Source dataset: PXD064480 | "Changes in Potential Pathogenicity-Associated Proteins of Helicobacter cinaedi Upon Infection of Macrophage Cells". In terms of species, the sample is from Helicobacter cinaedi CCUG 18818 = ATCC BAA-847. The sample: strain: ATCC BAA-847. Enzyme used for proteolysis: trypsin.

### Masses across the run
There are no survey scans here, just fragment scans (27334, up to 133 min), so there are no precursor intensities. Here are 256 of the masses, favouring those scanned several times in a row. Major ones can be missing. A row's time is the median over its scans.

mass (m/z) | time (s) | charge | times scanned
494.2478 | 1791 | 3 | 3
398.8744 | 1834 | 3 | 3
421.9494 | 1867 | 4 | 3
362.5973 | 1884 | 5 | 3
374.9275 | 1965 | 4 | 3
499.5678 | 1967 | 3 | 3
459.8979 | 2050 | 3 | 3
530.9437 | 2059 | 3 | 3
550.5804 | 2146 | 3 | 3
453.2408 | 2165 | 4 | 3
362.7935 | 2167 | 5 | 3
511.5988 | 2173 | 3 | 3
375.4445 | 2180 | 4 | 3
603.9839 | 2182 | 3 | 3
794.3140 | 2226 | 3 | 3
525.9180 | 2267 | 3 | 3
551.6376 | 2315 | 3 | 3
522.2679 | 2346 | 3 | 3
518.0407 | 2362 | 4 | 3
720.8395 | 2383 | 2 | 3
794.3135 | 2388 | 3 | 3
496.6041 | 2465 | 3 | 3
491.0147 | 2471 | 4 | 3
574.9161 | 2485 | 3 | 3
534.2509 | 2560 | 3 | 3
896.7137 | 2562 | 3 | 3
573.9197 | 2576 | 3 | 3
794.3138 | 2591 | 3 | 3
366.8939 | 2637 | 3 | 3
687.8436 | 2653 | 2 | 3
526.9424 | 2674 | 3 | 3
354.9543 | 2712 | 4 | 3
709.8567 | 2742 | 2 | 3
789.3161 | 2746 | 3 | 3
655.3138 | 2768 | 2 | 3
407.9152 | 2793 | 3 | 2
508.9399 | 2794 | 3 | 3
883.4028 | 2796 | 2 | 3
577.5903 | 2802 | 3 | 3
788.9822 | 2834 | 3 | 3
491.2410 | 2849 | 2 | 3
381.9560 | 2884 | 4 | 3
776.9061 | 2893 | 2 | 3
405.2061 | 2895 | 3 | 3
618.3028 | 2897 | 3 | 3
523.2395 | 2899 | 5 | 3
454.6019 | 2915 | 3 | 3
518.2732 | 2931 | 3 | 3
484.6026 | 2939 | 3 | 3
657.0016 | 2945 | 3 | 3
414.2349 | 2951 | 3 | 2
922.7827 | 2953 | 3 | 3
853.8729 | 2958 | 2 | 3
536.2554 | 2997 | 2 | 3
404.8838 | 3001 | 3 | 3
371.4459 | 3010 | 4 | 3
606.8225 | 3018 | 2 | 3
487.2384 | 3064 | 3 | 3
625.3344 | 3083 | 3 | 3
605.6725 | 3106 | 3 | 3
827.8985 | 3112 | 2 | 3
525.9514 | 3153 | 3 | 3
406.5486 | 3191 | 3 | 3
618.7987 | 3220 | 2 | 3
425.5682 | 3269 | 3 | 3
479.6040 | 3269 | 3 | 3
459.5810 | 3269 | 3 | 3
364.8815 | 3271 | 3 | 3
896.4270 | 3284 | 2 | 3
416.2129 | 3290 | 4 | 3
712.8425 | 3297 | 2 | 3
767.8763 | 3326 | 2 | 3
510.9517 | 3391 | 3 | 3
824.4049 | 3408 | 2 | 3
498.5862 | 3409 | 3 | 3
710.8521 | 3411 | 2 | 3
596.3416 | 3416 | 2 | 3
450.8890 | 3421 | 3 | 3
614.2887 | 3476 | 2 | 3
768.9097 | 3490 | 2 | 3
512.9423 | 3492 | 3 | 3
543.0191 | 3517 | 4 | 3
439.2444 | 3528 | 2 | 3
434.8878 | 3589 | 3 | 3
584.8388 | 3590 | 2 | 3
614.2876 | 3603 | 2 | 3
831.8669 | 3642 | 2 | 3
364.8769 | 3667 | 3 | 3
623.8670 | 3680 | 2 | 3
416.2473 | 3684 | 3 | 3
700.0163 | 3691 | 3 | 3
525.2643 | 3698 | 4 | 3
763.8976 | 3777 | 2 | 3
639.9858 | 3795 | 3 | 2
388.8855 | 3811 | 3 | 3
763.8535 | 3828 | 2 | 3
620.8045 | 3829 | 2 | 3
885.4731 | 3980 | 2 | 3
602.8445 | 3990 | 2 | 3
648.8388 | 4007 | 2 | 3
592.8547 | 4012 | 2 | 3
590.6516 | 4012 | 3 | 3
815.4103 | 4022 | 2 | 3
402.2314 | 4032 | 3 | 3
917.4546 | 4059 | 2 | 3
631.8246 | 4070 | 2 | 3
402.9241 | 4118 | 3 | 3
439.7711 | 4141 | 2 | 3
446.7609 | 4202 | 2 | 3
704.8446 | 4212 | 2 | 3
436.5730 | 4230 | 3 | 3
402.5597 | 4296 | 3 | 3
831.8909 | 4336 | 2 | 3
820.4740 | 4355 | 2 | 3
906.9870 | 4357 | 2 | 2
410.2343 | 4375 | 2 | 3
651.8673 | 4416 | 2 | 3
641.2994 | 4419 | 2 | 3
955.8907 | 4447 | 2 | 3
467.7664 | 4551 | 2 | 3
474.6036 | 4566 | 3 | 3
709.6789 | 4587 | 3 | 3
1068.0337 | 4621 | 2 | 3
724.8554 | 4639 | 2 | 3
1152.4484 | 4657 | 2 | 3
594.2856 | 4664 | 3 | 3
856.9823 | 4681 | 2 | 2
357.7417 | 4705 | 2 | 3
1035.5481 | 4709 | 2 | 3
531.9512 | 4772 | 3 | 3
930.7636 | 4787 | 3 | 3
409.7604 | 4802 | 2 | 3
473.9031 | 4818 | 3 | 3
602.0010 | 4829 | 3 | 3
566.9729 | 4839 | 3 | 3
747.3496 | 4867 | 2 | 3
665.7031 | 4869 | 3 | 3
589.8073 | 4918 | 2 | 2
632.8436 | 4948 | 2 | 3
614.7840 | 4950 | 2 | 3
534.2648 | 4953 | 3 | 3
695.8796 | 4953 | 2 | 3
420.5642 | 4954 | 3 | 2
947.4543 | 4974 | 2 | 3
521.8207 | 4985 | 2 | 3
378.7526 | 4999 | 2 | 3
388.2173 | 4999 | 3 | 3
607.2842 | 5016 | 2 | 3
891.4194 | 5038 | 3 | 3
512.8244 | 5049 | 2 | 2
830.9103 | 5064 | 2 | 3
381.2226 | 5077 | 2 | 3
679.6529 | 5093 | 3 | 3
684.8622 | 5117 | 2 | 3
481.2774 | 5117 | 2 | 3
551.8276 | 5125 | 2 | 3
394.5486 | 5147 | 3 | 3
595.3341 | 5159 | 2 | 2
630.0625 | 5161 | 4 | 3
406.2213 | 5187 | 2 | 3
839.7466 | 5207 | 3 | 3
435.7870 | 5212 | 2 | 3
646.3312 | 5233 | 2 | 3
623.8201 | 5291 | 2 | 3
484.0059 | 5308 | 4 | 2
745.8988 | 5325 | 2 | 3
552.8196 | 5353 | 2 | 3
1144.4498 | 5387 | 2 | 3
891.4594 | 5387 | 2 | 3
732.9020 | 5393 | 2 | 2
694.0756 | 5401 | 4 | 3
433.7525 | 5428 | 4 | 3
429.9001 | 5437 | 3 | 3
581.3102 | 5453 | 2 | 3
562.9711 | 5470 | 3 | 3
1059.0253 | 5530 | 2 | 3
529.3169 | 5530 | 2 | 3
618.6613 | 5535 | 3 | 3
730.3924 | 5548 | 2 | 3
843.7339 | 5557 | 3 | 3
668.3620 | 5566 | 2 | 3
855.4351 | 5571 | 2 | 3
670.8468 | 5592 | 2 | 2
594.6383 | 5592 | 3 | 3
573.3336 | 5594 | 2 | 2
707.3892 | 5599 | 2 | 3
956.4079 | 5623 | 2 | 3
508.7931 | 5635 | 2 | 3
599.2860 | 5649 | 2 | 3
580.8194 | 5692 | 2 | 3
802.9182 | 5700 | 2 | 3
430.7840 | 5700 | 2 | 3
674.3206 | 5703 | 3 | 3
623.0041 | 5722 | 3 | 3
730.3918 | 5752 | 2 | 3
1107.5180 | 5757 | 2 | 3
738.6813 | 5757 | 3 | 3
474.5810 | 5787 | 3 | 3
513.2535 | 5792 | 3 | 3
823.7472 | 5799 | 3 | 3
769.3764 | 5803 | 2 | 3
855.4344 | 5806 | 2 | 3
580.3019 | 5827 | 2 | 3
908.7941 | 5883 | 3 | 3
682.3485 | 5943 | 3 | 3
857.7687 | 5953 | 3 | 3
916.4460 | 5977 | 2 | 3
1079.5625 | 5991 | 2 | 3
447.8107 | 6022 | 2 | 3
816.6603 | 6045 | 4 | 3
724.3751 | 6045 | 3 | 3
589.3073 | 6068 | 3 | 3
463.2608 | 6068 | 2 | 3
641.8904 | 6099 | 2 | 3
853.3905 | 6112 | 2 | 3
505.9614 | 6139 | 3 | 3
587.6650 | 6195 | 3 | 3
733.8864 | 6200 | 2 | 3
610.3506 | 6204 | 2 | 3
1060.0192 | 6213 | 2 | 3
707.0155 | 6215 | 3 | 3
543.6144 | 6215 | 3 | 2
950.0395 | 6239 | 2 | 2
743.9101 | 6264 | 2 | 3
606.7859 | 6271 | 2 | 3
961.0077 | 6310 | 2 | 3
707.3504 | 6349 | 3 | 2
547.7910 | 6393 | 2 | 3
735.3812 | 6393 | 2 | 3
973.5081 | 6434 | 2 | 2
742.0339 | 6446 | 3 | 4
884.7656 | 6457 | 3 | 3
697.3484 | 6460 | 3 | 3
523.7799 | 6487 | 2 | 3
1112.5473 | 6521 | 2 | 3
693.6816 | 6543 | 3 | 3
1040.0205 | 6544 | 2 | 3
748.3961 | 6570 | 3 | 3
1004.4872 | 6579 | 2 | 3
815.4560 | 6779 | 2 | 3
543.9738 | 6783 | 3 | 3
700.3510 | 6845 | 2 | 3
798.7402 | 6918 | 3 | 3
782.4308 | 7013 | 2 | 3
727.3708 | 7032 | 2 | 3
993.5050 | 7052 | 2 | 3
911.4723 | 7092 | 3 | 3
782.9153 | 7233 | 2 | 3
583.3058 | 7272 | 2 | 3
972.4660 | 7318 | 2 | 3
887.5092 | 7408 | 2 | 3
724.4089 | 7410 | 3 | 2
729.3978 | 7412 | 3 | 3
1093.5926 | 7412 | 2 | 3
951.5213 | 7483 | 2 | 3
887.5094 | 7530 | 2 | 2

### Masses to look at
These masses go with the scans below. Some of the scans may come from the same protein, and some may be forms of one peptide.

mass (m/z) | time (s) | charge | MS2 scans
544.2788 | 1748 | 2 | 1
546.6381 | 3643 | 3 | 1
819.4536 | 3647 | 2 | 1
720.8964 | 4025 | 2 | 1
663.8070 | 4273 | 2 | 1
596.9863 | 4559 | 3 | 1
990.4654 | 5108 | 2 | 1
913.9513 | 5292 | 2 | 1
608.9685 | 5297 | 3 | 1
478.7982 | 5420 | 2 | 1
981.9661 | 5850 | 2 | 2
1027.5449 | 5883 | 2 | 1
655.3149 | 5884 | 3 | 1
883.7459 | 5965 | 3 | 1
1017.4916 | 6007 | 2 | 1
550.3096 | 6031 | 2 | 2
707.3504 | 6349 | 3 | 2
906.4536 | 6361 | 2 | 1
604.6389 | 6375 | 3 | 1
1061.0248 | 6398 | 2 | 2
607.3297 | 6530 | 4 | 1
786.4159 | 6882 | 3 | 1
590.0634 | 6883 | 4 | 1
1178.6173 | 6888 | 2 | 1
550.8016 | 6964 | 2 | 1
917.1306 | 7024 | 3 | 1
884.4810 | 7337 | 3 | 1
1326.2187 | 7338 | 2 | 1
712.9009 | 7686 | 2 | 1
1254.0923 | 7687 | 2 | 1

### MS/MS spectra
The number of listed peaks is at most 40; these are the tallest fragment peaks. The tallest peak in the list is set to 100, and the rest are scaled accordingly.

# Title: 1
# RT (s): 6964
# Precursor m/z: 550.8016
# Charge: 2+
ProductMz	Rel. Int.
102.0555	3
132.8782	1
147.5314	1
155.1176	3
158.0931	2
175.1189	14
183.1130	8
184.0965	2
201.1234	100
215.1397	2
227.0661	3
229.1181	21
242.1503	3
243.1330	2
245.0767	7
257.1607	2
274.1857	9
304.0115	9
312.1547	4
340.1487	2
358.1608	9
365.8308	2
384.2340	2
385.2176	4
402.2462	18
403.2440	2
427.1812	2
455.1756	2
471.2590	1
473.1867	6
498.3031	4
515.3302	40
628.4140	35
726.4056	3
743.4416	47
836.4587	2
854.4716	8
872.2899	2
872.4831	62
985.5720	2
Hits:
1) N[+0.9840]LEDILQVR | 99%
Protein: SPFH/Band 7/PHB domain protein (HCCG_00097, A0ABN0B825)
Fragment assignments: {"201.1234": "a2", "872.4831": "y7", "743.4416": "y6", "515.3302": "y4", "628.4140": "y5", "229.1181": "b2", "402.2462": "y3", "175.1189": "y1", "358.1608": "b3", "274.1857": "y2", "854.4716": "y7-H2O", "245.0767": "internal-ED", "473.1867": "b4", "498.3031": "y4-NH3", "385.2176": "y3-NH3", "227.0661": "internal-ED-H2O", "242.1503": "internal-LQ", "102.0555": "E immonium", "257.1607": "y2-NH3", "215.1397": "internal-LE-CO", "340.1487": "b3-H2O", "384.2340": "y3-H2O", "985.5720": "y8", "455.1756": "b4-H2O", "243.1330": "internal-LE", "158.0931": "y1-NH3"}

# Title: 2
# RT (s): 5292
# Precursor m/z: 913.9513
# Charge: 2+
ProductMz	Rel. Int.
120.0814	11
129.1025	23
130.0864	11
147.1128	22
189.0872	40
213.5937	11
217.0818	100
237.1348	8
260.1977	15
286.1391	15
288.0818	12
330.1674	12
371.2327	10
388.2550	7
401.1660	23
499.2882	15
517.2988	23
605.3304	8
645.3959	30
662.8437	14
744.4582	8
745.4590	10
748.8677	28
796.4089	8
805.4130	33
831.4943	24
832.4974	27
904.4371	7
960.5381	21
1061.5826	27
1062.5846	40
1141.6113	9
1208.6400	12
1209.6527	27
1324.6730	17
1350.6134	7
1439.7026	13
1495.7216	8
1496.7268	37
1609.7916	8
Hits:
1) SELGDDFTESVKEQLK at M+2 | 99%
Protein: SPFH/Band 7/PHB domain protein (HCCG_00097, A0ABN0B825)
Fragment assignments: {"217.0818": "b2", "1062.5846": "y9 13C", "189.0872": "a2", "1496.7268": "y13 13C", "645.3959": "y5", "1061.5826": "y9", "1209.6527": "y10 13C", "832.4974": "y7 13C", "831.4943": "y7", "401.1660": "internal-LGDD", "517.2988": "y4", "129.1025": "y1-H2O", "147.1128": "y1", "960.5381": "y8", "286.1391": "internal-LGD", "499.2882": "y4-H2O", "260.1977": "y2", "330.1674": "b3", "1208.6400": "y10", "288.0818": "internal-GDD", "130.0864": "y1-NH3", "120.0814": "F immonium", "745.4590": "y6 13C", "371.2327": "y3-NH3", "744.4582": "y6", "1495.7216": "y13", "388.2550": "y3", "904.4371": "prec-NH3++"}

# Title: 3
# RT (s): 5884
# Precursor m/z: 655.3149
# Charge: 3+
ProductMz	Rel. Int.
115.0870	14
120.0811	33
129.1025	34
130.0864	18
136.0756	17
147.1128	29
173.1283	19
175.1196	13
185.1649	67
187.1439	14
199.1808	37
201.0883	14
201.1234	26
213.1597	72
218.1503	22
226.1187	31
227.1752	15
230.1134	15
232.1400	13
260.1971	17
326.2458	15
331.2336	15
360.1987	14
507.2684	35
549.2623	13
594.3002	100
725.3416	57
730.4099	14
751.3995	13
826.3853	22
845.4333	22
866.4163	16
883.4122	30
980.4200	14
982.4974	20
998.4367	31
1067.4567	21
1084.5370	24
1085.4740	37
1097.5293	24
Hits:
1) VTTQSFTLSN[+0.9840]GTMSFQGR at M+1 | 90%
Protein: Uncharacterized protein (HCBAA847_1755, A0AAI8MNH9)
Fragment assignments: {"594.3002": "y5", "725.3416": "y6", "1085.4740": "y10", "507.2684": "y4", "120.0811": "F immonium", "998.4367": "y9", "883.4122": "y8", "201.1234": "b2", "826.3853": "y7", "1067.4567": "y10-H2O", "173.1283": "a2", "230.1134": "internal-TQ", "980.4200": "y9-H2O", "360.1987": "y3", "232.1400": "y2", "175.1196": "y1"}

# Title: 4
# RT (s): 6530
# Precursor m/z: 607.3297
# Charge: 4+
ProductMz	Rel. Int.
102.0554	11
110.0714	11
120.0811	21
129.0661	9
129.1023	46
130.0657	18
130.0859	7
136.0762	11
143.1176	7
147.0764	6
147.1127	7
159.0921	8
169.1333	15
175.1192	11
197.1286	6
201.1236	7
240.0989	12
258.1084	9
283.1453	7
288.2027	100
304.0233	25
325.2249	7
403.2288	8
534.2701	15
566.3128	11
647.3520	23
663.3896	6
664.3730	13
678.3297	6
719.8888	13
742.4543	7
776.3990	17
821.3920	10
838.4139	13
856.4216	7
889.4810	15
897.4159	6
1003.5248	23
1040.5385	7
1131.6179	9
Hits:
1) EQLKNWGIEPVKNIELMDIR at M+1 | 99%
Protein: SPFH/Band 7/PHB domain protein (HCCG_00097, A0ABN0B825)
Fragment assignments: {"288.2027": "y2", "1003.5248": "y8", "647.3520": "y5", "776.3990": "y6", "534.2701": "y4", "169.1333": "internal-PV-CO", "889.4810": "y7", "719.8888": "y12-H2O++", "664.3730": "y11++", "838.4139": "b7-H2O", "240.0989": "b2-H2O", "175.1192": "y1", "566.3128": "y9++", "102.0554": "a1", "1131.6179": "y9", "258.1084": "b2", "403.2288": "y3", "159.0921": "W immonium", "325.2249": "internal-PVK", "197.1286": "internal-PV"}

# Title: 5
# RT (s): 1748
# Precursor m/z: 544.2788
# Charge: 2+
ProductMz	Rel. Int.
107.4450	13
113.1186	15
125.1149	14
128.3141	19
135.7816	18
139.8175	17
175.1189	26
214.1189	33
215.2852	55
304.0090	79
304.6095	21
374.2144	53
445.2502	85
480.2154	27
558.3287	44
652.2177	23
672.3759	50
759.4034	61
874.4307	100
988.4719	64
Hits:
1) VNDSNLAAQR | 99%
Protein: SPFH/Band 7/PHB domain protein (HCCG_00097, A0ABN0B825)
Fragment assignments: {"874.4307": "y8", "445.2502": "y4", "988.4719": "y9", "759.4034": "y7", "374.2144": "y3", "672.3759": "y6", "558.3287": "y5", "214.1189": "b2", "175.1189": "y1"}

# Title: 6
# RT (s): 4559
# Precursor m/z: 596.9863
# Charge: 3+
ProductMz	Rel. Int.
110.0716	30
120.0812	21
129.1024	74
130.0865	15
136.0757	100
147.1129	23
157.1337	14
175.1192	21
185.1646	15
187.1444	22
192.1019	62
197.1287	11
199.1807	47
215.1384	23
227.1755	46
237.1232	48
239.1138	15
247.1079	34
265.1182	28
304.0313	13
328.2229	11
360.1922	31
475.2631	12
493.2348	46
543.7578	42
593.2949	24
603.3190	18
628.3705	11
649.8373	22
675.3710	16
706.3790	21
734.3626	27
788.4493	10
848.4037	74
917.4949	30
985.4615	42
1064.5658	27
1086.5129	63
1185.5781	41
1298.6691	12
Hits:
1) YTIIIVTHNMQQATR | 99%
Protein: Phosphate ABC transporter ATP-binding protein (pstB, A0AAI8MLW6)
Fragment assignments: {"136.0757": "Y immonium", "848.4037": "y7", "1086.5129": "y9", "237.1232": "a2", "199.1807": "internal-II-CO", "493.2348": "y8++", "227.1755": "internal-II", "543.7578": "y9++", "985.4615": "y8", "1185.5781": "y10", "247.1079": "b2-H2O", "360.1922": "b3-H2O", "110.0716": "H immonium", "265.1182": "b2", "734.3626": "y6", "593.2949": "y10++", "215.1384": "internal-TI", "649.8373": "y11++", "187.1444": "internal-TI-CO", "706.3790": "y12++", "175.1192": "y1", "603.3190": "y5", "239.1138": "internal-TH", "475.2631": "y4", "1298.6691": "y11", "197.1287": "internal-TI-H2O", "328.2229": "internal-TII"}

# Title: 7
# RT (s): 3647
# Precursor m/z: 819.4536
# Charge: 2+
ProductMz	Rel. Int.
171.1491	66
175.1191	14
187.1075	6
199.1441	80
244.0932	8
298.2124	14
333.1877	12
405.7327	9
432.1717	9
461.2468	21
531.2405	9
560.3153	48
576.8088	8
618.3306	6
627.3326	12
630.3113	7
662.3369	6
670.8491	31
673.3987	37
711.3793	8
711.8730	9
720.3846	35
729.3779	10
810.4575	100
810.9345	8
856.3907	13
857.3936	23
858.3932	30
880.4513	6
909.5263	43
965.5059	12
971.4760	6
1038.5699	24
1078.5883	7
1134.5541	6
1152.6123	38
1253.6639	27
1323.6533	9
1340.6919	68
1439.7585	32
Hits:
1) VVVSTNEVHIVQSAR | 99%
Protein: SPFH/Band 7/PHB domain protein (HCCG_00097, A0ABN0B825)
Fragment assignments: {"810.4575": "y7", "199.1441": "b2", "1340.6919": "y12", "171.1491": "a2", "560.3153": "y5", "909.5263": "y8", "1152.6123": "y10", "673.3987": "y6", "720.3846": "y13++", "1439.7585": "y13", "670.8491": "y12++", "1253.6639": "y11", "1038.5699": "y9", "461.2468": "y4", "175.1191": "y1", "298.2124": "b3", "333.1877": "y3", "627.3326": "y11++", "965.5059": "b9", "729.3779": "b7", "405.7327": "y7++", "432.1717": "internal-STNE", "1323.6533": "y12-NH3", "711.8730": "y13-NH3++", "810.9345": "prec-NH3++", "244.0932": "internal-NE", "576.8088": "y10++", "1078.5883": "b10", "662.3369": "y12-NH3++", "618.3306": "y11-H2O++", "187.1075": "internal-VS"}

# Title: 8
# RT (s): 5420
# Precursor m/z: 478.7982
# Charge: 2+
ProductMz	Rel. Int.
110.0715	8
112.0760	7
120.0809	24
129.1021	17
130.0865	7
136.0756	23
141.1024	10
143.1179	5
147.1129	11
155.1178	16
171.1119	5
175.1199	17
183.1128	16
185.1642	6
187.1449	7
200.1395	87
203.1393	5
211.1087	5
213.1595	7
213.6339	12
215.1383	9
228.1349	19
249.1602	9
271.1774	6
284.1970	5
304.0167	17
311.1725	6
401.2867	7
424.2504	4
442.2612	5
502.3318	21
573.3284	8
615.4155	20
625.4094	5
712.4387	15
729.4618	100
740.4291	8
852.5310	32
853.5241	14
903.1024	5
Hits:
1) NINLTLLR | 99%
Protein: Phosphate ABC transporter ATP-binding protein (pstB, A0AAI8MLW6)
Fragment assignments: {"729.4618": "y6", "200.1395": "a2", "502.3318": "y4", "615.4155": "y5", "228.1349": "b2", "175.1199": "y1", "712.4387": "y6-NH3", "215.1383": "internal-LT", "401.2867": "y3", "187.1449": "internal-LT-CO", "271.1774": "y2-NH3", "211.1087": "b2-NH3"}

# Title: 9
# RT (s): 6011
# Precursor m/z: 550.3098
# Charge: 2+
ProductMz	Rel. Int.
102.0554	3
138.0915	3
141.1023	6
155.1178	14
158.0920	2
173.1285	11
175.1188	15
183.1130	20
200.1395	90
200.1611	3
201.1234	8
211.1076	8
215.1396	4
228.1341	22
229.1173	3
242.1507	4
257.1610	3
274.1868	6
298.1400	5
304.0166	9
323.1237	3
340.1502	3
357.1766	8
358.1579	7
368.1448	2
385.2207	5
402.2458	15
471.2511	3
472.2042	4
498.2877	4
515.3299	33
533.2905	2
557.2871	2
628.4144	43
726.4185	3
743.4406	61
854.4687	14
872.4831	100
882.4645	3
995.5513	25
Compared with scan 1, the neutral mass is about 0.98 Da lighter. Recurring here: scan 1's y1, y2, y3, y4, y5, y6 and y7. Shifted by that mass: that scan's b2 to 228.1341, b3 to 357.1766, b4 to 472.2042.
Hits:
1) NLEDILQVR | 99%
Protein: SPFH/Band 7/PHB domain protein (HCCG_00097, A0ABN0B825)
Fragment assignments: {"872.4831": "y7", "200.1395": "a2", "743.4406": "y6", "628.4144": "y5", "515.3299": "y4", "228.1341": "b2", "402.2458": "y3", "175.1188": "y1", "854.4687": "y7-H2O", "211.1076": "b2-NH3", "357.1766": "b3", "201.1234": "internal-DI-CO", "358.1579": "internal-LED", "274.1868": "y2", "385.2207": "y3-NH3", "242.1507": "internal-LQ", "472.2042": "b4", "229.1173": "internal-DI", "102.0554": "E immonium", "340.1502": "b3-NH3", "726.4185": "y6-NH3", "257.1610": "y2-NH3", "158.0920": "y1-NH3"}

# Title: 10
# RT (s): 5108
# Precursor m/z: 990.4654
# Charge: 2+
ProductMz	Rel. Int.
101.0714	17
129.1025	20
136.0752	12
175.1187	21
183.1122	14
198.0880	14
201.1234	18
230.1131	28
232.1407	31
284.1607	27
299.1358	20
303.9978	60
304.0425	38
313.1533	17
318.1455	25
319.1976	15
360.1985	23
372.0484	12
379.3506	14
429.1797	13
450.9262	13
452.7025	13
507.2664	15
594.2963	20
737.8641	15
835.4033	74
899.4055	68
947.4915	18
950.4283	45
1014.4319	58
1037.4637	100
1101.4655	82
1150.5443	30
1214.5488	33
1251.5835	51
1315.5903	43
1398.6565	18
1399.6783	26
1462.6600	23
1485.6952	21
Hits:
1) VTTQSFTLSN[+0.9840]GTM[+15.9949]SFQGR at M+1 | 85%
Protein: Uncharacterized protein (HCBAA847_1755, A0AAI8MNH9)
Fragment assignments: {"1037.4637": "y10-CH4SO", "1101.4655": "y10", "835.4033": "y8-CH4SO", "899.4055": "y8", "1014.4319": "y9", "950.4283": "y9-CH4SO", "1315.5903": "y12", "1214.5488": "y11", "232.1407": "y2", "1150.5443": "y11-CH4SO", "230.1131": "internal-TQ", "284.1607": "b3-H2O", "360.1985": "y3", "1462.6600": "y13", "1485.6952": "y14-CH4SO", "175.1187": "y1", "594.2963": "y5", "947.4915": "b9-H2O", "201.1234": "b2", "1398.6565": "y13-CH4SO", "101.0714": "Q immonium", "507.2664": "y4", "183.1122": "b2-H2O"}

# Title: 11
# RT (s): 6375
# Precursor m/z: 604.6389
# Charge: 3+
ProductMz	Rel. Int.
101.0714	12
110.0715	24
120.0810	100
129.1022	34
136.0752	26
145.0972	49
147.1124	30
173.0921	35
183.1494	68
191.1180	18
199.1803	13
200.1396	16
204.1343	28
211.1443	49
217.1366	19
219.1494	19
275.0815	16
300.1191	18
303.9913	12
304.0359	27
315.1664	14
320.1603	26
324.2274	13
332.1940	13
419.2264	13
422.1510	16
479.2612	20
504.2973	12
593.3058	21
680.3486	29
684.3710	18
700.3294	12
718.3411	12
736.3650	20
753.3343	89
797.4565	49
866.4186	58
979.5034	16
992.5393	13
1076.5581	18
Hits:
1) TAFVSETPLIC[+57.0215]NFQGK | 99%
Protein: Uncharacterized protein (HCBAA847_1755, A0AAI8MNH9)
Fragment assignments: {"120.0810": "F immonium", "753.3343": "y6", "183.1494": "internal-PL-CO", "866.4186": "y7", "145.0972": "a2", "211.1443": "internal-PL", "173.0921": "b2", "129.1022": "y1-H2O", "147.1124": "y1", "204.1343": "y2", "320.1603": "b3", "593.3058": "y5", "479.2612": "y4", "1076.5581": "y9", "275.0815": "internal-C[+57.0215]N", "422.1510": "internal-C[+57.0215]NF", "979.5034": "y8", "315.1664": "y3-NH3", "419.2264": "b4", "332.1940": "y3", "324.2274": "internal-PLI", "101.0714": "Q immonium", "718.3411": "b7-H2O"}

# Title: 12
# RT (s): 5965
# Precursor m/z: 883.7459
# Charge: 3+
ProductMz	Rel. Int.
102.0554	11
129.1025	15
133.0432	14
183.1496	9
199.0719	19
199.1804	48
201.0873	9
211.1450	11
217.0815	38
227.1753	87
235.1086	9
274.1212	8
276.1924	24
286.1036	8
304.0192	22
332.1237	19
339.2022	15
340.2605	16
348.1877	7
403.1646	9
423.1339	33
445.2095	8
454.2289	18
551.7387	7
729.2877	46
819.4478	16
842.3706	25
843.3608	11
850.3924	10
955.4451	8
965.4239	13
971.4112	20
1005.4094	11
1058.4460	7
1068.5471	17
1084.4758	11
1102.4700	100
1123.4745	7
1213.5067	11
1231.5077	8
Hits:
1) IIIPLQDC[+57.0215]DIESESADSKTNNAES | 90%
Protein: Uncharacterized protein (HCBAA847_1755, A0AAI8MNH9)
Fragment assignments: {"227.1753": "b2", "199.1804": "a2", "729.2877": "internal-PLQDC[+57.0215]D", "217.0815": "y2-H2O", "454.2289": "internal-PLQD", "1068.5471": "b9", "340.2605": "b3", "339.2022": "internal-PLQ", "133.0432": "C(cam) immonium", "965.4239": "y9", "102.0554": "E immonium", "850.3924": "y8", "1123.4745": "y11"}

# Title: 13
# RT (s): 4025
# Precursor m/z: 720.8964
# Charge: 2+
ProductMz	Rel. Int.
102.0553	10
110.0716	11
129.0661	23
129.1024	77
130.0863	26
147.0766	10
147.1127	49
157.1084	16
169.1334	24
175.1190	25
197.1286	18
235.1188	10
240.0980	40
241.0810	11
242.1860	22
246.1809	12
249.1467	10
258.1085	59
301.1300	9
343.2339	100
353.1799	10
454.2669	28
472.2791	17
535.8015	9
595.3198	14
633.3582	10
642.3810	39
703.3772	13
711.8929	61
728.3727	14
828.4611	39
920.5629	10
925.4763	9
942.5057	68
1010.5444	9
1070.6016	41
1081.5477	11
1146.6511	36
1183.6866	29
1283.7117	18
Hits:
1) EQLKNWGIEPVK | 99%
Protein: SPFH/Band 7/PHB domain protein (HCCG_00097, A0ABN0B825)
Fragment assignments: {"343.2339": "y3", "129.1024": "y1-H2O", "942.5057": "y8", "711.8929": "prec-H2O++", "258.1085": "b2", "147.1127": "y1", "1070.6016": "y9", "240.0980": "b2-H2O", "642.3810": "y6", "828.4611": "y7", "1183.6866": "y10", "454.2669": "y4-H2O", "130.0863": "y1-NH3", "169.1334": "internal-PV-CO", "242.1860": "internal-LK", "197.1286": "internal-PV", "472.2791": "y4", "595.3198": "b5-H2O", "246.1809": "y2", "241.0810": "b2-NH3", "102.0553": "a1", "353.1799": "b3-H2O", "301.1300": "internal-NW", "535.8015": "y9++", "925.4763": "y8-NH3"}

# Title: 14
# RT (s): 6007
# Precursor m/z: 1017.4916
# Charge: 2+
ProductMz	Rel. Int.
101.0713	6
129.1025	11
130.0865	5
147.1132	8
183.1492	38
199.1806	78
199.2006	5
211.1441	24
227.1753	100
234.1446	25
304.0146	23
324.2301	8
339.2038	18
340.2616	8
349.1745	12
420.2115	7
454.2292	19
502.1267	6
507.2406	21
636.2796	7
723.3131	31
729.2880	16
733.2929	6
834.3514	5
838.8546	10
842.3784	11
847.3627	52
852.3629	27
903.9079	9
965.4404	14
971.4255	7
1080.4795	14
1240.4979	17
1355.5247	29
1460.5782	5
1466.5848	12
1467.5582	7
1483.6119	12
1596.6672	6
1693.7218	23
Hits:
1) IIIPLQDC[+57.0215]DIESESADSK at M+1 | 99%
Protein: Uncharacterized protein (HCBAA847_1755, A0AAI8MNH9)
Fragment assignments: {"227.1753": "b2", "199.1806": "a2", "847.3627": "y15++", "183.1492": "internal-IP-CO", "723.3131": "y7", "1355.5247": "y12", "852.3629": "y8", "234.1446": "y2", "211.1441": "internal-IP", "1693.7218": "y15", "507.2406": "y5", "454.2292": "internal-PLQD", "339.2038": "internal-PLQ", "1240.4979": "y11", "729.2880": "internal-PLQDC[+57.0215]D", "1080.4795": "y10", "965.4404": "y9", "349.1745": "y3", "129.1025": "y1-H2O", "838.8546": "y15-NH3++", "903.9079": "y16++", "147.1132": "y1", "340.2616": "b3", "324.2301": "internal-IIP", "636.2796": "y6", "420.2115": "y4", "1596.6672": "y14", "733.2929": "y13-H2O++", "101.0713": "Q immonium", "130.0865": "y1-NH3", "834.3514": "y8-H2O"}

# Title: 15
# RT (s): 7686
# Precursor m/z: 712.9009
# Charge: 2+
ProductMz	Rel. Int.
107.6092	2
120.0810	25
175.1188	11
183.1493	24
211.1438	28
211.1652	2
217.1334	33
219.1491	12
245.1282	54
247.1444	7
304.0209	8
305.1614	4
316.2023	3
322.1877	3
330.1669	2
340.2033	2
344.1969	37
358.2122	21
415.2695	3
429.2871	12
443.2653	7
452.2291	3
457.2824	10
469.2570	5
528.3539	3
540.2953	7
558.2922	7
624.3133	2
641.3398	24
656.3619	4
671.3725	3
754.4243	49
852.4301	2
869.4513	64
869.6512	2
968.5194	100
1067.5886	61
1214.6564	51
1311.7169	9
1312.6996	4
Hits:
1) LPFVVDITAFFR | 99%
Protein: SPFH/Band 7/PHB domain protein (HCCG_00097, A0ABN0B825)
Fragment assignments: {"968.5194": "y8", "869.4513": "y7", "1067.5886": "y9", "245.1282": "internal-PF", "1214.6564": "y10", "754.4243": "y6", "344.1969": "internal-PFV", "217.1334": "internal-PF-CO", "211.1438": "b2", "120.0810": "F immonium", "183.1493": "a2", "641.3398": "y5", "358.2122": "b3", "429.2871": "a4", "219.1491": "internal-FV-CO", "175.1188": "y1", "457.2824": "b4", "1311.7169": "y11", "247.1444": "internal-FV", "443.2653": "internal-PFVV", "558.2922": "internal-PFVVD", "540.2953": "y4", "469.2570": "y3", "305.1614": "y2-NH3", "656.3619": "y11++", "452.2291": "y3-NH3", "322.1877": "y2", "671.3725": "b6", "340.2033": "b3-H2O", "852.4301": "y7-NH3", "330.1669": "internal-DIT", "624.3133": "y5-NH3"}

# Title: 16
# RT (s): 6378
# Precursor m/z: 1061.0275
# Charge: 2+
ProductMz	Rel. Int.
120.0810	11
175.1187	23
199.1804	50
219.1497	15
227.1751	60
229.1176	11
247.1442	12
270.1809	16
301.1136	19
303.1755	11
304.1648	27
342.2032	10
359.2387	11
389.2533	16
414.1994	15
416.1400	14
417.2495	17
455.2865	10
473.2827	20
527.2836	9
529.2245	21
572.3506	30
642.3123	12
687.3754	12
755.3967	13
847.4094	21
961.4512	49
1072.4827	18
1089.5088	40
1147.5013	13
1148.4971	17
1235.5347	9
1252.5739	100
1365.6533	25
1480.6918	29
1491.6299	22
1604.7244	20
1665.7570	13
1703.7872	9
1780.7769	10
Hits:
1) ILLDGQDIYQNC[+57.0215]DVNALR at M+1 | 99%
Protein: Phosphate ABC transporter ATP-binding protein (pstB, A0AAI8MLW6)
Fragment assignments: {"1252.5739": "y10", "227.1751": "b2", "199.1804": "a2", "961.4512": "y8", "1089.5088": "y9", "572.3506": "y5", "1480.6918": "y12", "1365.6533": "y11", "175.1187": "y1", "847.4094": "y7", "473.2827": "y4", "301.1136": "internal-DGQ", "1072.4827": "y9-NH3", "414.1994": "internal-LDGQ", "416.1400": "internal-DGQD", "755.3967": "b7", "1665.7570": "y14", "687.3754": "y6", "359.2387": "y3", "229.1176": "internal-LD", "342.2032": "internal-LLD", "455.2865": "b4", "1780.7769": "y15", "1235.5347": "y10-NH3"}

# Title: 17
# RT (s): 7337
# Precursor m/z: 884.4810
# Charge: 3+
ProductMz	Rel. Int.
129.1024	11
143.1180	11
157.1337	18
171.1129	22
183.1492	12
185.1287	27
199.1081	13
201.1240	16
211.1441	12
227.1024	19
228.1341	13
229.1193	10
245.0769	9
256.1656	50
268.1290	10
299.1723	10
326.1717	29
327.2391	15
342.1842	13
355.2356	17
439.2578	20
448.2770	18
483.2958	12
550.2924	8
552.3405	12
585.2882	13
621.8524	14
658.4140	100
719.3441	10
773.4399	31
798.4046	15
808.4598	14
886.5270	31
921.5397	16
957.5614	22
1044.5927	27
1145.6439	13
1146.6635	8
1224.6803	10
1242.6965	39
Hits:
1) ALAVQPEVILMDEPTSALDPISTLK | 99%
Protein: Phosphate ABC transporter ATP-binding protein (pstB, A0AAI8MLW6)
Fragment assignments: {"658.4140": "y6", "256.1656": "b3", "1242.6965": "y12", "773.4399": "y7", "886.5270": "y8", "326.1717": "internal-PEV", "1044.5927": "y10", "185.1287": "b2", "171.1129": "internal-AV", "957.5614": "y9", "439.2578": "internal-PEVI", "227.1024": "internal-PE", "448.2770": "y4", "157.1337": "a2", "355.2356": "b4", "201.1240": "internal-IS", "921.5397": "b9", "327.2391": "a4", "808.4598": "b8", "621.8524": "y12++", "585.2882": "internal-PTSALD", "1145.6439": "y11", "228.1341": "internal-VQ", "199.1081": "internal-PT", "483.2958": "b5", "183.1492": "internal-PI-CO", "552.3405": "internal-PEVIL", "211.1441": "internal-PI", "129.1024": "y1-H2O", "143.1180": "internal-AV-CO", "1224.6803": "y12-H2O", "299.1723": "internal-AVQ", "229.1193": "internal-EV", "245.0769": "internal-DE"}

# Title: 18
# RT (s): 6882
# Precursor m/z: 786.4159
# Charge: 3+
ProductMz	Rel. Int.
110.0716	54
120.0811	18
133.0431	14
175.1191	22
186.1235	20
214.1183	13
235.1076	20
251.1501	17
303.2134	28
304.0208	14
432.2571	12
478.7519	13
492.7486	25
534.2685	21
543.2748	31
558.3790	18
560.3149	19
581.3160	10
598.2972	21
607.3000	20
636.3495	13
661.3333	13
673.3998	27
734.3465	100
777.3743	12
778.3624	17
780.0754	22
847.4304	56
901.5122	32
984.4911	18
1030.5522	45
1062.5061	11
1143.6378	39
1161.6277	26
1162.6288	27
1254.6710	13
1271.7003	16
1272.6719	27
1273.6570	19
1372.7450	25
Hits:
1) VRDFTDLHTQLEDIIQGSIR at M+1 | 99%
Protein: SPFH/Band 7/PHB domain protein (HCCG_00097, A0ABN0B825)
Fragment assignments: {"734.3465": "b6", "847.4304": "b7", "110.0716": "H immonium", "1030.5522": "y9", "1143.6378": "y10", "901.5122": "y8", "543.2748": "b9++", "673.3998": "y6", "492.7486": "b8++", "1372.7450": "y12", "175.1191": "y1", "780.0754": "prec-H2O+++", "534.2685": "b9-H2O++", "598.2972": "b10-H2O++", "607.3000": "b10++", "560.3149": "y5", "984.4911": "b8", "120.0811": "b2-NH3++", "251.1501": "internal-LH", "1271.7003": "y11", "636.3495": "y11++", "1254.6710": "y11-NH3", "432.2571": "y4"}

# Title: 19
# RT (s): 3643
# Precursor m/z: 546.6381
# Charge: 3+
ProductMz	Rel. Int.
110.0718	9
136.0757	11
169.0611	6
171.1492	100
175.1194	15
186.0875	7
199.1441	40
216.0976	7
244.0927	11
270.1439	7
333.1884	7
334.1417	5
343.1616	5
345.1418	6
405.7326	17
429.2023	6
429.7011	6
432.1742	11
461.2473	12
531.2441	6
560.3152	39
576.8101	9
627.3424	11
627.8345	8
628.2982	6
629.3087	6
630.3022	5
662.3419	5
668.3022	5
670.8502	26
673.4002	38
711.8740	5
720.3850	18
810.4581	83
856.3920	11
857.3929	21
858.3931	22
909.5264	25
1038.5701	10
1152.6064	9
Same neutral mass as scan 7, at another charge and at about the same time. Recurring here: that scan's y7, y7++, y8, y9, y10, y10++, y12++ and y13++.
Hits:
1) VVVSTNEVHIVQSAR | 99%
Protein: SPFH/Band 7/PHB domain protein (HCCG_00097, A0ABN0B825)
Fragment assignments: {"171.1492": "a2", "810.4581": "y7", "199.1441": "b2", "560.3152": "y5", "673.4002": "y6", "670.8502": "y12++", "909.5264": "y8", "720.3850": "y13++", "405.7326": "y7++", "175.1194": "y1", "461.2473": "y4", "244.0927": "internal-NE", "432.1742": "internal-STNE", "1038.5701": "y9", "110.0718": "H immonium", "1152.6064": "y10", "576.8101": "y10++", "333.1884": "y3", "216.0976": "internal-TN", "345.1418": "internal-TNE", "711.8740": "y13-NH3++", "343.1616": "internal-NEV", "662.3419": "y12-NH3++"}

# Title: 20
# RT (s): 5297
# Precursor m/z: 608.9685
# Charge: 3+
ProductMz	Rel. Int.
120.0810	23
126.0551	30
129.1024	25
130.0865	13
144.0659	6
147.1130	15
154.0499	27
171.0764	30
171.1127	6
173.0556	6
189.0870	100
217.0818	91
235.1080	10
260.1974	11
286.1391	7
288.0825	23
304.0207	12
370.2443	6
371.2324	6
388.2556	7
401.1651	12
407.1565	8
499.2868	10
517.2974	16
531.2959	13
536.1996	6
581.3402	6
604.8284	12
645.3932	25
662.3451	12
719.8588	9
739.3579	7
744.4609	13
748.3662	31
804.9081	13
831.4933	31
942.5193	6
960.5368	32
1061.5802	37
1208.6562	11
Hits:
1) SELGDDFTESVKEQLK | 99%
Protein: SPFH/Band 7/PHB domain protein (HCCG_00097, A0ABN0B825)
Fragment assignments: {"189.0870": "a2", "217.0818": "b2", "1061.5802": "y9", "960.5368": "y8", "748.3662": "y13++", "831.4933": "y7", "645.3932": "y5", "129.1024": "y1-H2O", "288.0825": "internal-GDD", "120.0810": "F immonium", "517.2974": "y4", "147.1130": "y1", "130.0865": "y1-NH3", "531.2959": "y9++", "804.9081": "y14++", "744.4609": "y6", "401.1651": "internal-LGDD", "604.8284": "y10++", "662.3451": "y11++", "260.1974": "y2", "1208.6562": "y10", "499.2868": "y4-H2O", "719.8588": "y12++", "739.3579": "y13-H2O++", "388.2556": "y3", "286.1391": "internal-LGD", "942.5193": "y8-H2O", "371.2324": "y3-NH3", "370.2443": "y3-H2O", "173.0556": "internal-GD", "171.1127": "internal-LG"}

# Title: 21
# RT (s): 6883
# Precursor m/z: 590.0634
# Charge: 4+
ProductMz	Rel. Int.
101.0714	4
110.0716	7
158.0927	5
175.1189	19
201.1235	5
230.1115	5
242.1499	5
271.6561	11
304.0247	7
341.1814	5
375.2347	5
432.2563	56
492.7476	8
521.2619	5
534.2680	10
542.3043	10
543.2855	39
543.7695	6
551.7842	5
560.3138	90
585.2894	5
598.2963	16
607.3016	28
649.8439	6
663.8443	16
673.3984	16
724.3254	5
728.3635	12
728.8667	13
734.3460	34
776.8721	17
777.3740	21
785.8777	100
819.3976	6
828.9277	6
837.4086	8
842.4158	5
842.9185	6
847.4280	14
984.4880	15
Hits:
1) VRDFTDLHTQLEDIIQGSIR at M+1 | 99%
Protein: SPFH/Band 7/PHB domain protein (HCCG_00097, A0ABN0B825)
Fragment assignments: {"785.8777": "b13++", "560.3138": "y5", "432.2563": "y4", "543.2855": "y5-NH3", "734.3460": "b6", "607.3016": "b10++", "777.3740": "b13-H2O++ 13C", "175.1189": "y1", "776.8721": "b13-H2O++", "598.2963": "b10-H2O++", "673.3984": "y6", "663.8443": "b11++", "984.4880": "b8", "847.4280": "b7", "728.8667": "b12++ 13C", "728.3635": "b12++", "271.6561": "y5-H2O++", "542.3043": "y5-H2O", "534.2680": "b9-H2O++", "492.7476": "b8++", "110.0716": "H immonium", "842.9185": "b14++ 13C", "230.1115": "internal-TQ", "842.4158": "b14++", "242.1499": "internal-QL", "375.2347": "y3", "158.0927": "y1-NH3", "201.1235": "internal-SI", "101.0714": "Q immonium"}

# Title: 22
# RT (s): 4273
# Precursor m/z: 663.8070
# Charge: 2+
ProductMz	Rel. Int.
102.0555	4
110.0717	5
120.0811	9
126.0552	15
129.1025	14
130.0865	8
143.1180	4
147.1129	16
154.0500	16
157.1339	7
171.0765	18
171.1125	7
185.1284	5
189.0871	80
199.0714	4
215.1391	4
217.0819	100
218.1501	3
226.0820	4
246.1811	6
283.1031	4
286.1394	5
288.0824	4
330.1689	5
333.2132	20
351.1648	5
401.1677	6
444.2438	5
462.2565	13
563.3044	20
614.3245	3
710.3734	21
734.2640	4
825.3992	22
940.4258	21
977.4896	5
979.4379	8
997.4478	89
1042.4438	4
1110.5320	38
Relative to scan 20, this peptide measures about 498.28 Da lighter. Recurring here: that scan's b2 and y1. Moved by the same mass: scan 20's y6 to 246.1811 (y2 here), y7 to 333.2132 (y3 here), y8 to 462.2565 (y4 here), y9 to 563.3044 (y5 here), y10 to 710.3734 (y6 here).
Hits:
1) SELGDDFTESVK | 99%
Protein: SPFH/Band 7/PHB domain protein (HCCG_00097, A0ABN0B825)
Fragment assignments: {"217.0819": "b2", "997.4478": "y9", "189.0871": "a2", "1110.5320": "y10", "825.3992": "y7", "940.4258": "y8", "710.3734": "y6", "563.3044": "y5", "333.2132": "y3", "147.1129": "y1", "129.1025": "y1-H2O", "462.2565": "y4", "120.0811": "F immonium", "130.0865": "y1-NH3", "979.4379": "y9-H2O", "171.1125": "internal-LG", "246.1811": "y2", "401.1677": "internal-LGDD", "286.1394": "internal-LGD", "444.2438": "y4-H2O", "330.1689": "b3", "199.0714": "b2-H2O", "143.1180": "internal-LG-CO", "288.0824": "internal-GDD", "102.0555": "E immonium"}

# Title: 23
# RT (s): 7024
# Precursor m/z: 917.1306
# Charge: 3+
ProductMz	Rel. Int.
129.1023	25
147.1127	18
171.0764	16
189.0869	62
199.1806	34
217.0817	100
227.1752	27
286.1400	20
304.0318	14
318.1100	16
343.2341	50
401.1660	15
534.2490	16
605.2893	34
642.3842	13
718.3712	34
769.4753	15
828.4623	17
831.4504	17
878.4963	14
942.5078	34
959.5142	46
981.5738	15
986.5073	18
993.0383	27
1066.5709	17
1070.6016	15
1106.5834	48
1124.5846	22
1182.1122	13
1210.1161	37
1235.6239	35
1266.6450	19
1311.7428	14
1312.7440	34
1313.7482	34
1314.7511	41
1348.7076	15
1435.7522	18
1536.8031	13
Hits:
1) SELGDDFTESVKEQLKNWGIEPVK at M+1 | 90%
Protein: SPFH/Band 7/PHB domain protein (HCCG_00097, A0ABN0B825)
Fragment assignments: {"217.0817": "b2", "189.0869": "a2", "343.2341": "y3", "1314.7511": "y11 13C3", "1210.1161": "y21++", "942.5078": "y8", "1313.7482": "y11 13C2", "1312.7440": "y11 13C", "993.0383": "y17++", "129.1023": "y1-H2O", "286.1400": "internal-LGD", "1266.6450": "y22++", "147.1127": "y1", "828.4623": "y7", "1066.5709": "y18++", "1070.6016": "y9", "401.1660": "internal-LGDD", "1311.7428": "y11", "642.3842": "y6"}

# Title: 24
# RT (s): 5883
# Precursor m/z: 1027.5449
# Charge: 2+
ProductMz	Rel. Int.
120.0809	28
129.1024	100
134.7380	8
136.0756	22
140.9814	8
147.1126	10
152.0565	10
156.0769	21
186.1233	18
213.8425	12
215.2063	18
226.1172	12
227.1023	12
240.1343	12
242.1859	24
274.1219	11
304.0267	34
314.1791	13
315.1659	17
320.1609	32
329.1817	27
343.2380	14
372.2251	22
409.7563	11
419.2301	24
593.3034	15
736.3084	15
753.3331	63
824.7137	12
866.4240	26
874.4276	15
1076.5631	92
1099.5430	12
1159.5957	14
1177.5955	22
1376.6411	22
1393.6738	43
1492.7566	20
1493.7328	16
Hits:
1) LKTAFVSETPLIC[+57.0215]NFQGK at M+1 | 99%
Protein: Uncharacterized protein (HCBAA847_1755, A0AAI8MNH9)
Fragment assignments: {"129.1024": "y1-H2O", "1076.5631": "y9", "753.3331": "y6", "1393.6738": "y12", "320.1609": "internal-TAF", "120.0809": "F immonium", "866.4240": "y7", "419.2301": "internal-TAFV", "242.1859": "b2", "1177.5955": "y10", "1376.6411": "y12-NH3", "1492.7566": "y13", "186.1233": "y2-H2O", "315.1659": "y3-NH3", "736.3084": "y6-NH3", "593.3034": "y5", "343.2380": "b3", "1159.5957": "y10-H2O", "314.1791": "y3-H2O", "274.1219": "internal-IC[+57.0215]", "147.1126": "y1"}

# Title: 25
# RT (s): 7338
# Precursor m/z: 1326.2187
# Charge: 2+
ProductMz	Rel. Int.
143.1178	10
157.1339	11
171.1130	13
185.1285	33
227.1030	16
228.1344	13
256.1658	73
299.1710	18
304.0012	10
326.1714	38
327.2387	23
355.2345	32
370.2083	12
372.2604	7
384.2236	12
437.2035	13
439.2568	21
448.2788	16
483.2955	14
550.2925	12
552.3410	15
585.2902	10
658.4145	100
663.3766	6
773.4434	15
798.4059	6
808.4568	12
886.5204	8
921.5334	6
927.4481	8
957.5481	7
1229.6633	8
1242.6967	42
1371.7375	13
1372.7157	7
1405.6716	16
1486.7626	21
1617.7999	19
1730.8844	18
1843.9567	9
The same neutral mass as scan 17, at another charge and at about the same time. The peaks in common include that scan's b8, b9, y4, y6, y7, y8, y9 and y12.
Hits:
1) ALAVQPEVILMDEPTSALDPISTLK | 99%
Protein: Phosphate ABC transporter ATP-binding protein (pstB, A0AAI8MLW6)
Fragment assignments: {"658.4145": "y6", "256.1658": "b3", "1242.6967": "y12", "326.1714": "internal-PEV", "185.1285": "b2", "355.2345": "b4", "327.2387": "a4", "439.2568": "internal-PEVI", "1486.7626": "y14", "1617.7999": "y15", "299.1710": "internal-AVQ", "1730.8844": "y16", "448.2788": "y4", "227.1030": "internal-PE", "552.3410": "internal-PEVIL", "773.4434": "y7", "483.2955": "b5", "1371.7375": "y13", "228.1344": "internal-VQ", "171.1130": "internal-AV", "808.4568": "b8", "157.1339": "a2", "143.1178": "internal-AV-CO", "585.2902": "internal-PTSALD", "1843.9567": "y17", "886.5204": "y8", "957.5481": "y9", "921.5334": "b9"}

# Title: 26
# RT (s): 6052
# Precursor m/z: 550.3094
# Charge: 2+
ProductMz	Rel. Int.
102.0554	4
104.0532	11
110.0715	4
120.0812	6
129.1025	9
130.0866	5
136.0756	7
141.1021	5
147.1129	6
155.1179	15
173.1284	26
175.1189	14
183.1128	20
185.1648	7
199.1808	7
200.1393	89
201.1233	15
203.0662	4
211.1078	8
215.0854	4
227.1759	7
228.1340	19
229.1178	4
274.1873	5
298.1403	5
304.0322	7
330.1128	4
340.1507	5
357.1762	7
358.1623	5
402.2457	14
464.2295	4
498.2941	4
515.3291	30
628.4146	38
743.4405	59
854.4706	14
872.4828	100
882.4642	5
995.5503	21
The same precursor as scan 9. The peaks in common include scan 9's b3, y1, y2, y3, y4, y5, y6 and y7.
Hits:
1) NLEDILQVR | 99%
Protein: SPFH/Band 7/PHB domain protein (HCCG_00097, A0ABN0B825)
Fragment assignments: {"872.4828": "y7", "200.1393": "a2", "743.4405": "y6", "628.4146": "y5", "515.3291": "y4", "228.1340": "b2", "201.1233": "internal-DI-CO", "175.1189": "y1", "402.2457": "y3", "854.4706": "y7-H2O", "211.1078": "b2-NH3", "357.1762": "b3", "199.1808": "internal-IL-CO", "227.1759": "internal-IL", "274.1873": "y2", "340.1507": "b3-NH3", "358.1623": "internal-LED", "102.0554": "E immonium", "229.1178": "internal-DI"}

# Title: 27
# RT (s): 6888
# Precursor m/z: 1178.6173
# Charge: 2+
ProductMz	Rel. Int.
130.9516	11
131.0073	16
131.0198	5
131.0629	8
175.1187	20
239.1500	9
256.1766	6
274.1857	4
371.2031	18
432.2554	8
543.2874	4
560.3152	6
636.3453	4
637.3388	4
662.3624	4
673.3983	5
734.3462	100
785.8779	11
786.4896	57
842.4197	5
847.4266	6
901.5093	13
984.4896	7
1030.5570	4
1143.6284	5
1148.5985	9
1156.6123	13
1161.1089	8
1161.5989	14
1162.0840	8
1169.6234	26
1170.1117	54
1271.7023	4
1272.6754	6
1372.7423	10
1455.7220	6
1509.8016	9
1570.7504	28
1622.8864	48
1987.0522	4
Hits:
1) VRDFTDLHTQLEDIIQGSIR | 99%
Protein: SPFH/Band 7/PHB domain protein (HCCG_00097, A0ABN0B825)
Fragment assignments: {"734.3462": "b6", "786.4896": "y7", "1170.1117": "prec-NH3++", "1622.8864": "y14", "1570.7504": "b13", "175.1187": "y1", "371.2031": "b3", "901.5093": "y8", "785.8779": "b13++", "1372.7423": "y12", "239.1500": "b2-NH3", "1509.8016": "y13", "432.2554": "y4", "984.4896": "b8", "1455.7220": "b12", "847.4266": "b7", "256.1766": "b2", "560.3152": "y5", "673.3983": "y6", "1143.6284": "y10", "842.4197": "b14++", "1271.7023": "y11", "1030.5570": "y9", "636.3453": "y11++", "543.2874": "y5-NH3"}

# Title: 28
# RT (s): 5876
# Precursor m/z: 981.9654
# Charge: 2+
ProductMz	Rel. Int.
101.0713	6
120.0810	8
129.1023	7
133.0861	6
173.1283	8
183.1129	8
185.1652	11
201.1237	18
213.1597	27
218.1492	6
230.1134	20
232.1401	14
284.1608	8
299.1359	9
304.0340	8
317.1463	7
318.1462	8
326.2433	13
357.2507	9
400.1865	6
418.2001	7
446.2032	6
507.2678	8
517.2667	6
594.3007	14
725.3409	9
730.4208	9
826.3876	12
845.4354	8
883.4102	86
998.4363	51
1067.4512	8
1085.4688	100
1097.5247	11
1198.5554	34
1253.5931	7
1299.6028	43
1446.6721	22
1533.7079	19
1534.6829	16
Hits:
1) VTTQSFTLSN[+0.9840]GTMSFQGR | 99%
Protein: Uncharacterized protein (HCBAA847_1755, A0AAI8MNH9)
Fragment assignments: {"1085.4688": "y10", "883.4102": "y8", "998.4363": "y9", "1299.6028": "y12", "1198.5554": "y11", "1446.6721": "y13", "230.1134": "internal-TQ", "1533.7079": "y14", "201.1237": "b2", "594.3007": "y5", "232.1401": "y2", "826.3876": "y7", "299.1359": "internal-TQS-H2O", "725.3409": "y6", "120.0810": "F immonium", "183.1129": "b2-H2O", "284.1608": "b3-H2O", "507.2678": "y4", "173.1283": "a2", "1067.4512": "y10-H2O", "317.1463": "internal-TQS", "517.2667": "b5", "101.0713": "Q immonium"}

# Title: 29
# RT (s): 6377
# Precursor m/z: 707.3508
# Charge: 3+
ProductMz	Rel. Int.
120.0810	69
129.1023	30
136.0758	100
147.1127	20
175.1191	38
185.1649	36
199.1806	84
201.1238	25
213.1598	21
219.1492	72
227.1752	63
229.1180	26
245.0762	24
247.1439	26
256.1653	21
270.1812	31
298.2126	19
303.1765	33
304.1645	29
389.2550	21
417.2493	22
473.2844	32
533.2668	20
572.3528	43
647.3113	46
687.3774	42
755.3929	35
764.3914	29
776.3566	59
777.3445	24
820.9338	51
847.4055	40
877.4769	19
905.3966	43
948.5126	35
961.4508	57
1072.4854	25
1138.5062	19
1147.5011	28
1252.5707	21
Hits:
1) ILLDGQDIYQNC[+57.0215]DVNALR | 99%
Protein: Phosphate ABC transporter ATP-binding protein (pstB, A0AAI8MLW6)
Fragment assignments: {"136.0758": "Y immonium", "199.1806": "a2", "227.1752": "b2", "961.4508": "y8", "572.3528": "y5", "687.3774": "y6", "847.4055": "y7", "175.1191": "y1", "755.3929": "b7", "473.2844": "y4", "1072.4854": "y9-NH3", "1252.5707": "y10"}

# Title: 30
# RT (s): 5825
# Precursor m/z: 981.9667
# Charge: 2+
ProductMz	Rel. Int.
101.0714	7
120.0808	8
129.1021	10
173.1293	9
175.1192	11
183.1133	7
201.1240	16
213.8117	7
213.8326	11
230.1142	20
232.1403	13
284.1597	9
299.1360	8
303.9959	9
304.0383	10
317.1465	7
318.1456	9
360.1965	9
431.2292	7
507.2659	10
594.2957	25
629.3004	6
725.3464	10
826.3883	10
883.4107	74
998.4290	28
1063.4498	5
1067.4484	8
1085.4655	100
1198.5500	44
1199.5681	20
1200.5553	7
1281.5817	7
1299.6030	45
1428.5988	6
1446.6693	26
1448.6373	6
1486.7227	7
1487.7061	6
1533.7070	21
Same precursor as scan 28. The peaks in common include that scan's y7, y8, y9, y10, y11, y12, y13 and y14.
Hits:
1) VTTQSFTLSN[+0.9840]GTMSFQGR | 99%
Protein: Uncharacterized protein (HCBAA847_1755, A0AAI8MNH9)
Fragment assignments: {"1085.4655": "y10", "883.4107": "y8", "1299.6030": "y12", "1198.5500": "y11", "998.4290": "y9", "1446.6693": "y13", "594.2957": "y5", "1533.7070": "y14", "230.1142": "internal-TQ", "201.1240": "b2", "232.1403": "y2", "175.1192": "y1", "725.3464": "y6", "507.2659": "y4", "826.3883": "y7", "173.1293": "a2", "284.1597": "b3-H2O", "360.1965": "y3", "120.0808": "F immonium", "299.1360": "internal-TQS-H2O", "1067.4484": "y10-H2O", "101.0714": "Q immonium", "317.1465": "internal-TQS", "183.1133": "b2-H2O", "1281.5817": "y12-H2O"}

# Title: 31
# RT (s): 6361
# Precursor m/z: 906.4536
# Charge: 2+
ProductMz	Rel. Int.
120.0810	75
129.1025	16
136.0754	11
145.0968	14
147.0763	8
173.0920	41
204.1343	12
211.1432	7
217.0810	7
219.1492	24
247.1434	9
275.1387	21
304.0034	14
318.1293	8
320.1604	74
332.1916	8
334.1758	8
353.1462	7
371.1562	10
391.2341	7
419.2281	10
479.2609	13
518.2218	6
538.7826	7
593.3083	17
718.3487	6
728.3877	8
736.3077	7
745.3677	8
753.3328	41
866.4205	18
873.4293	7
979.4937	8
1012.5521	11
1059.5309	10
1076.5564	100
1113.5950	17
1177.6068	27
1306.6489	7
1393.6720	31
The same neutral mass as scan 11, in a different charge state and at about the same time. The peaks in common include scan 11's y2, y3, y4, y5, y6, y7, y8 and y9.
Hits:
1) TAFVSETPLIC[+57.0215]NFQGK | 99%
Protein: Uncharacterized protein (HCBAA847_1755, A0AAI8MNH9)
Fragment assignments: {"1076.5564": "y9", "120.0810": "F immonium", "320.1604": "b3", "753.3328": "y6", "173.0920": "b2", "1393.6720": "y12", "1177.6068": "y10", "219.1492": "internal-FV-CO", "866.4205": "y7", "593.3083": "y5", "129.1025": "y1-H2O", "145.0968": "a2", "479.2609": "y4", "204.1343": "y2", "1059.5309": "y9-NH3", "419.2281": "b4", "247.1434": "internal-FV", "332.1916": "y3", "318.1293": "internal-SET", "745.3677": "internal-PLIC[+57.0215]NF", "979.4937": "y8", "334.1758": "internal-FVS", "211.1432": "internal-PL", "538.7826": "y9++", "736.3077": "y6-NH3", "391.2341": "a4", "1306.6489": "y11", "217.0810": "internal-SE", "718.3487": "b7-H2O"}

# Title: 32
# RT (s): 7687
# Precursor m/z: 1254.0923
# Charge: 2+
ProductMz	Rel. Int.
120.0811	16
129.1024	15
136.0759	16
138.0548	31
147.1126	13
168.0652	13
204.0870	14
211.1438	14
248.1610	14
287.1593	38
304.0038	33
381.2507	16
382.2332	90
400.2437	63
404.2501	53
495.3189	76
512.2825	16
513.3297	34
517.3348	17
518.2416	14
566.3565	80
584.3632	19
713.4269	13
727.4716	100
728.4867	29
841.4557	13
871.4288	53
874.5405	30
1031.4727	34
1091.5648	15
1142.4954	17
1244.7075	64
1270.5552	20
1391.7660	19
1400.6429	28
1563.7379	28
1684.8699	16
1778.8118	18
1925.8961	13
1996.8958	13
Hits:
1) DTGN[+0.9840]GNTYYEFPSWFPLIGVTK | 65%
2) DTGNGN[+0.9840]TYYEFPSWFPLIGVTK | 25%
Protein: SPFH/Band 7/PHB domain protein (HCCG_00097, A0ABN0B825)
Fragment assignments for the first candidate: {"727.4716": "y7", "1244.7075": "y11", "404.2501": "y4", "874.5405": "y8", "1391.7660": "y12", "517.3348": "y5", "120.0811": "F immonium", "136.0759": "Y immonium", "381.2507": "internal-PLIG", "129.1024": "y1-H2O", "248.1610": "y2", "518.2416": "internal-FPSW", "147.1126": "y1"}

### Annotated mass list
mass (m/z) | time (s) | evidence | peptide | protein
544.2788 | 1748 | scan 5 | VNDSNLAAQR | SPFH/Band 7/PHB domain protein (A0ABN0B825)
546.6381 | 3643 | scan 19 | VVVSTNEVHIVQSAR | SPFH/Band 7/PHB domain protein (A0ABN0B825)
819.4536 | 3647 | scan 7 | VVVSTNEVHIVQSAR | SPFH/Band 7/PHB domain protein (A0ABN0B825)
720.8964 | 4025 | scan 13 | EQLKNWGIEPVK | SPFH/Band 7/PHB domain protein (A0ABN0B825)
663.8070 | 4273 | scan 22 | SELGDDFTESVK | SPFH/Band 7/PHB domain protein (A0ABN0B825)
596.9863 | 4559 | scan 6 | YTIIIVTHNMQQATR | pstB
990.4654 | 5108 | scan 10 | VTTQSFTLSN[+0.9840]GTM[+15.9949]SFQGR at M+1 | Uncharacterized protein (A0AAI8MNH9)
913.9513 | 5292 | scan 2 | SELGDDFTESVKEQLK at M+2 | SPFH/Band 7/PHB domain protein (A0ABN0B825)
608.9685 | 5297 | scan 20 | SELGDDFTESVKEQLK | SPFH/Band 7/PHB domain protein (A0ABN0B825)
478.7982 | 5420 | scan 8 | NINLTLLR | pstB
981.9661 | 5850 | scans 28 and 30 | VTTQSFTLSN[+0.9840]GTMSFQGR | Uncharacterized protein (A0AAI8MNH9)
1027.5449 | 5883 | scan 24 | LKTAFVSETPLIC[+57.0215]NFQGK at M+1 | Uncharacterized protein (A0AAI8MNH9)
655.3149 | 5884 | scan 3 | VTTQSFTLSN[+0.9840]GTMSFQGR at M+1 | Uncharacterized protein (A0AAI8MNH9)
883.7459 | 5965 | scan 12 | IIIPLQDC[+57.0215]DIESESADSKTNNAES | Uncharacterized protein (A0AAI8MNH9)
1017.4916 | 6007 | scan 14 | IIIPLQDC[+57.0215]DIESESADSK at M+1 | Uncharacterized protein (A0AAI8MNH9)
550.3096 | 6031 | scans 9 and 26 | NLEDILQVR | SPFH/Band 7/PHB domain protein (A0ABN0B825)
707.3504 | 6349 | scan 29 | ILLDGQDIYQNC[+57.0215]DVNALR | pstB
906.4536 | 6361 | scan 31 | TAFVSETPLIC[+57.0215]NFQGK | Uncharacterized protein (A0AAI8MNH9)
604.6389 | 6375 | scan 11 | TAFVSETPLIC[+57.0215]NFQGK | Uncharacterized protein (A0AAI8MNH9)
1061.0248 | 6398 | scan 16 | ILLDGQDIYQNC[+57.0215]DVNALR at M+1 | pstB
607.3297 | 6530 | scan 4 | EQLKNWGIEPVKNIELMDIR at M+1 | SPFH/Band 7/PHB domain protein (A0ABN0B825)
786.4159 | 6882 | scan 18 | VRDFTDLHTQLEDIIQGSIR at M+1 | SPFH/Band 7/PHB domain protein (A0ABN0B825)
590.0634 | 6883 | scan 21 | VRDFTDLHTQLEDIIQGSIR at M+1 | SPFH/Band 7/PHB domain protein (A0ABN0B825)
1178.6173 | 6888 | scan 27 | VRDFTDLHTQLEDIIQGSIR | SPFH/Band 7/PHB domain protein (A0ABN0B825)
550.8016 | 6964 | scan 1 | N[+0.9840]LEDILQVR | SPFH/Band 7/PHB domain protein (A0ABN0B825)
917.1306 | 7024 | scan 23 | SELGDDFTESVKEQLKNWGIEPVK at M+1 | SPFH/Band 7/PHB domain protein (A0ABN0B825)
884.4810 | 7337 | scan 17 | ALAVQPEVILMDEPTSALDPISTLK | pstB
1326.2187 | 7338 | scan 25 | ALAVQPEVILMDEPTSALDPISTLK | pstB
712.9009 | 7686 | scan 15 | LPFVVDITAFFR | SPFH/Band 7/PHB domain protein (A0ABN0B825)
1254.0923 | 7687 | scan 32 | DTGN[+0.9840]GNTYYEFPSWFPLIGVTK (uncertain) | SPFH/Band 7/PHB domain protein (A0ABN0B825)

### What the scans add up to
- Scans 1, 2, 4, 5, 7, 9, 13, 15, 18, 19, 20, 21, 22, 23, 26, 27 and 32: 11 peptides of SPFH/Band 7/PHB domain protein (HCCG_00097, A0ABN0B825). These scans cover residues 27-41, 49-70, 93-134 and 141-181 of its 466 residues.
- Scans 3, 10, 11, 12, 14, 24, 28, 30 and 31: 5 peptides of Uncharacterized protein (HCBAA847_1755, A0AAI8MNH9). These scans cover residues 61-78, 82-99 and 107-130 of its 130 residues.
- Scans 6, 8, 16, 17, 25 and 29: 4 peptides of Phosphate ABC transporter ATP-binding protein (pstB, A0AAI8MLW6). These scans cover residues 23-30, 67-84, 161-185 and 197-211 of its 251 residues.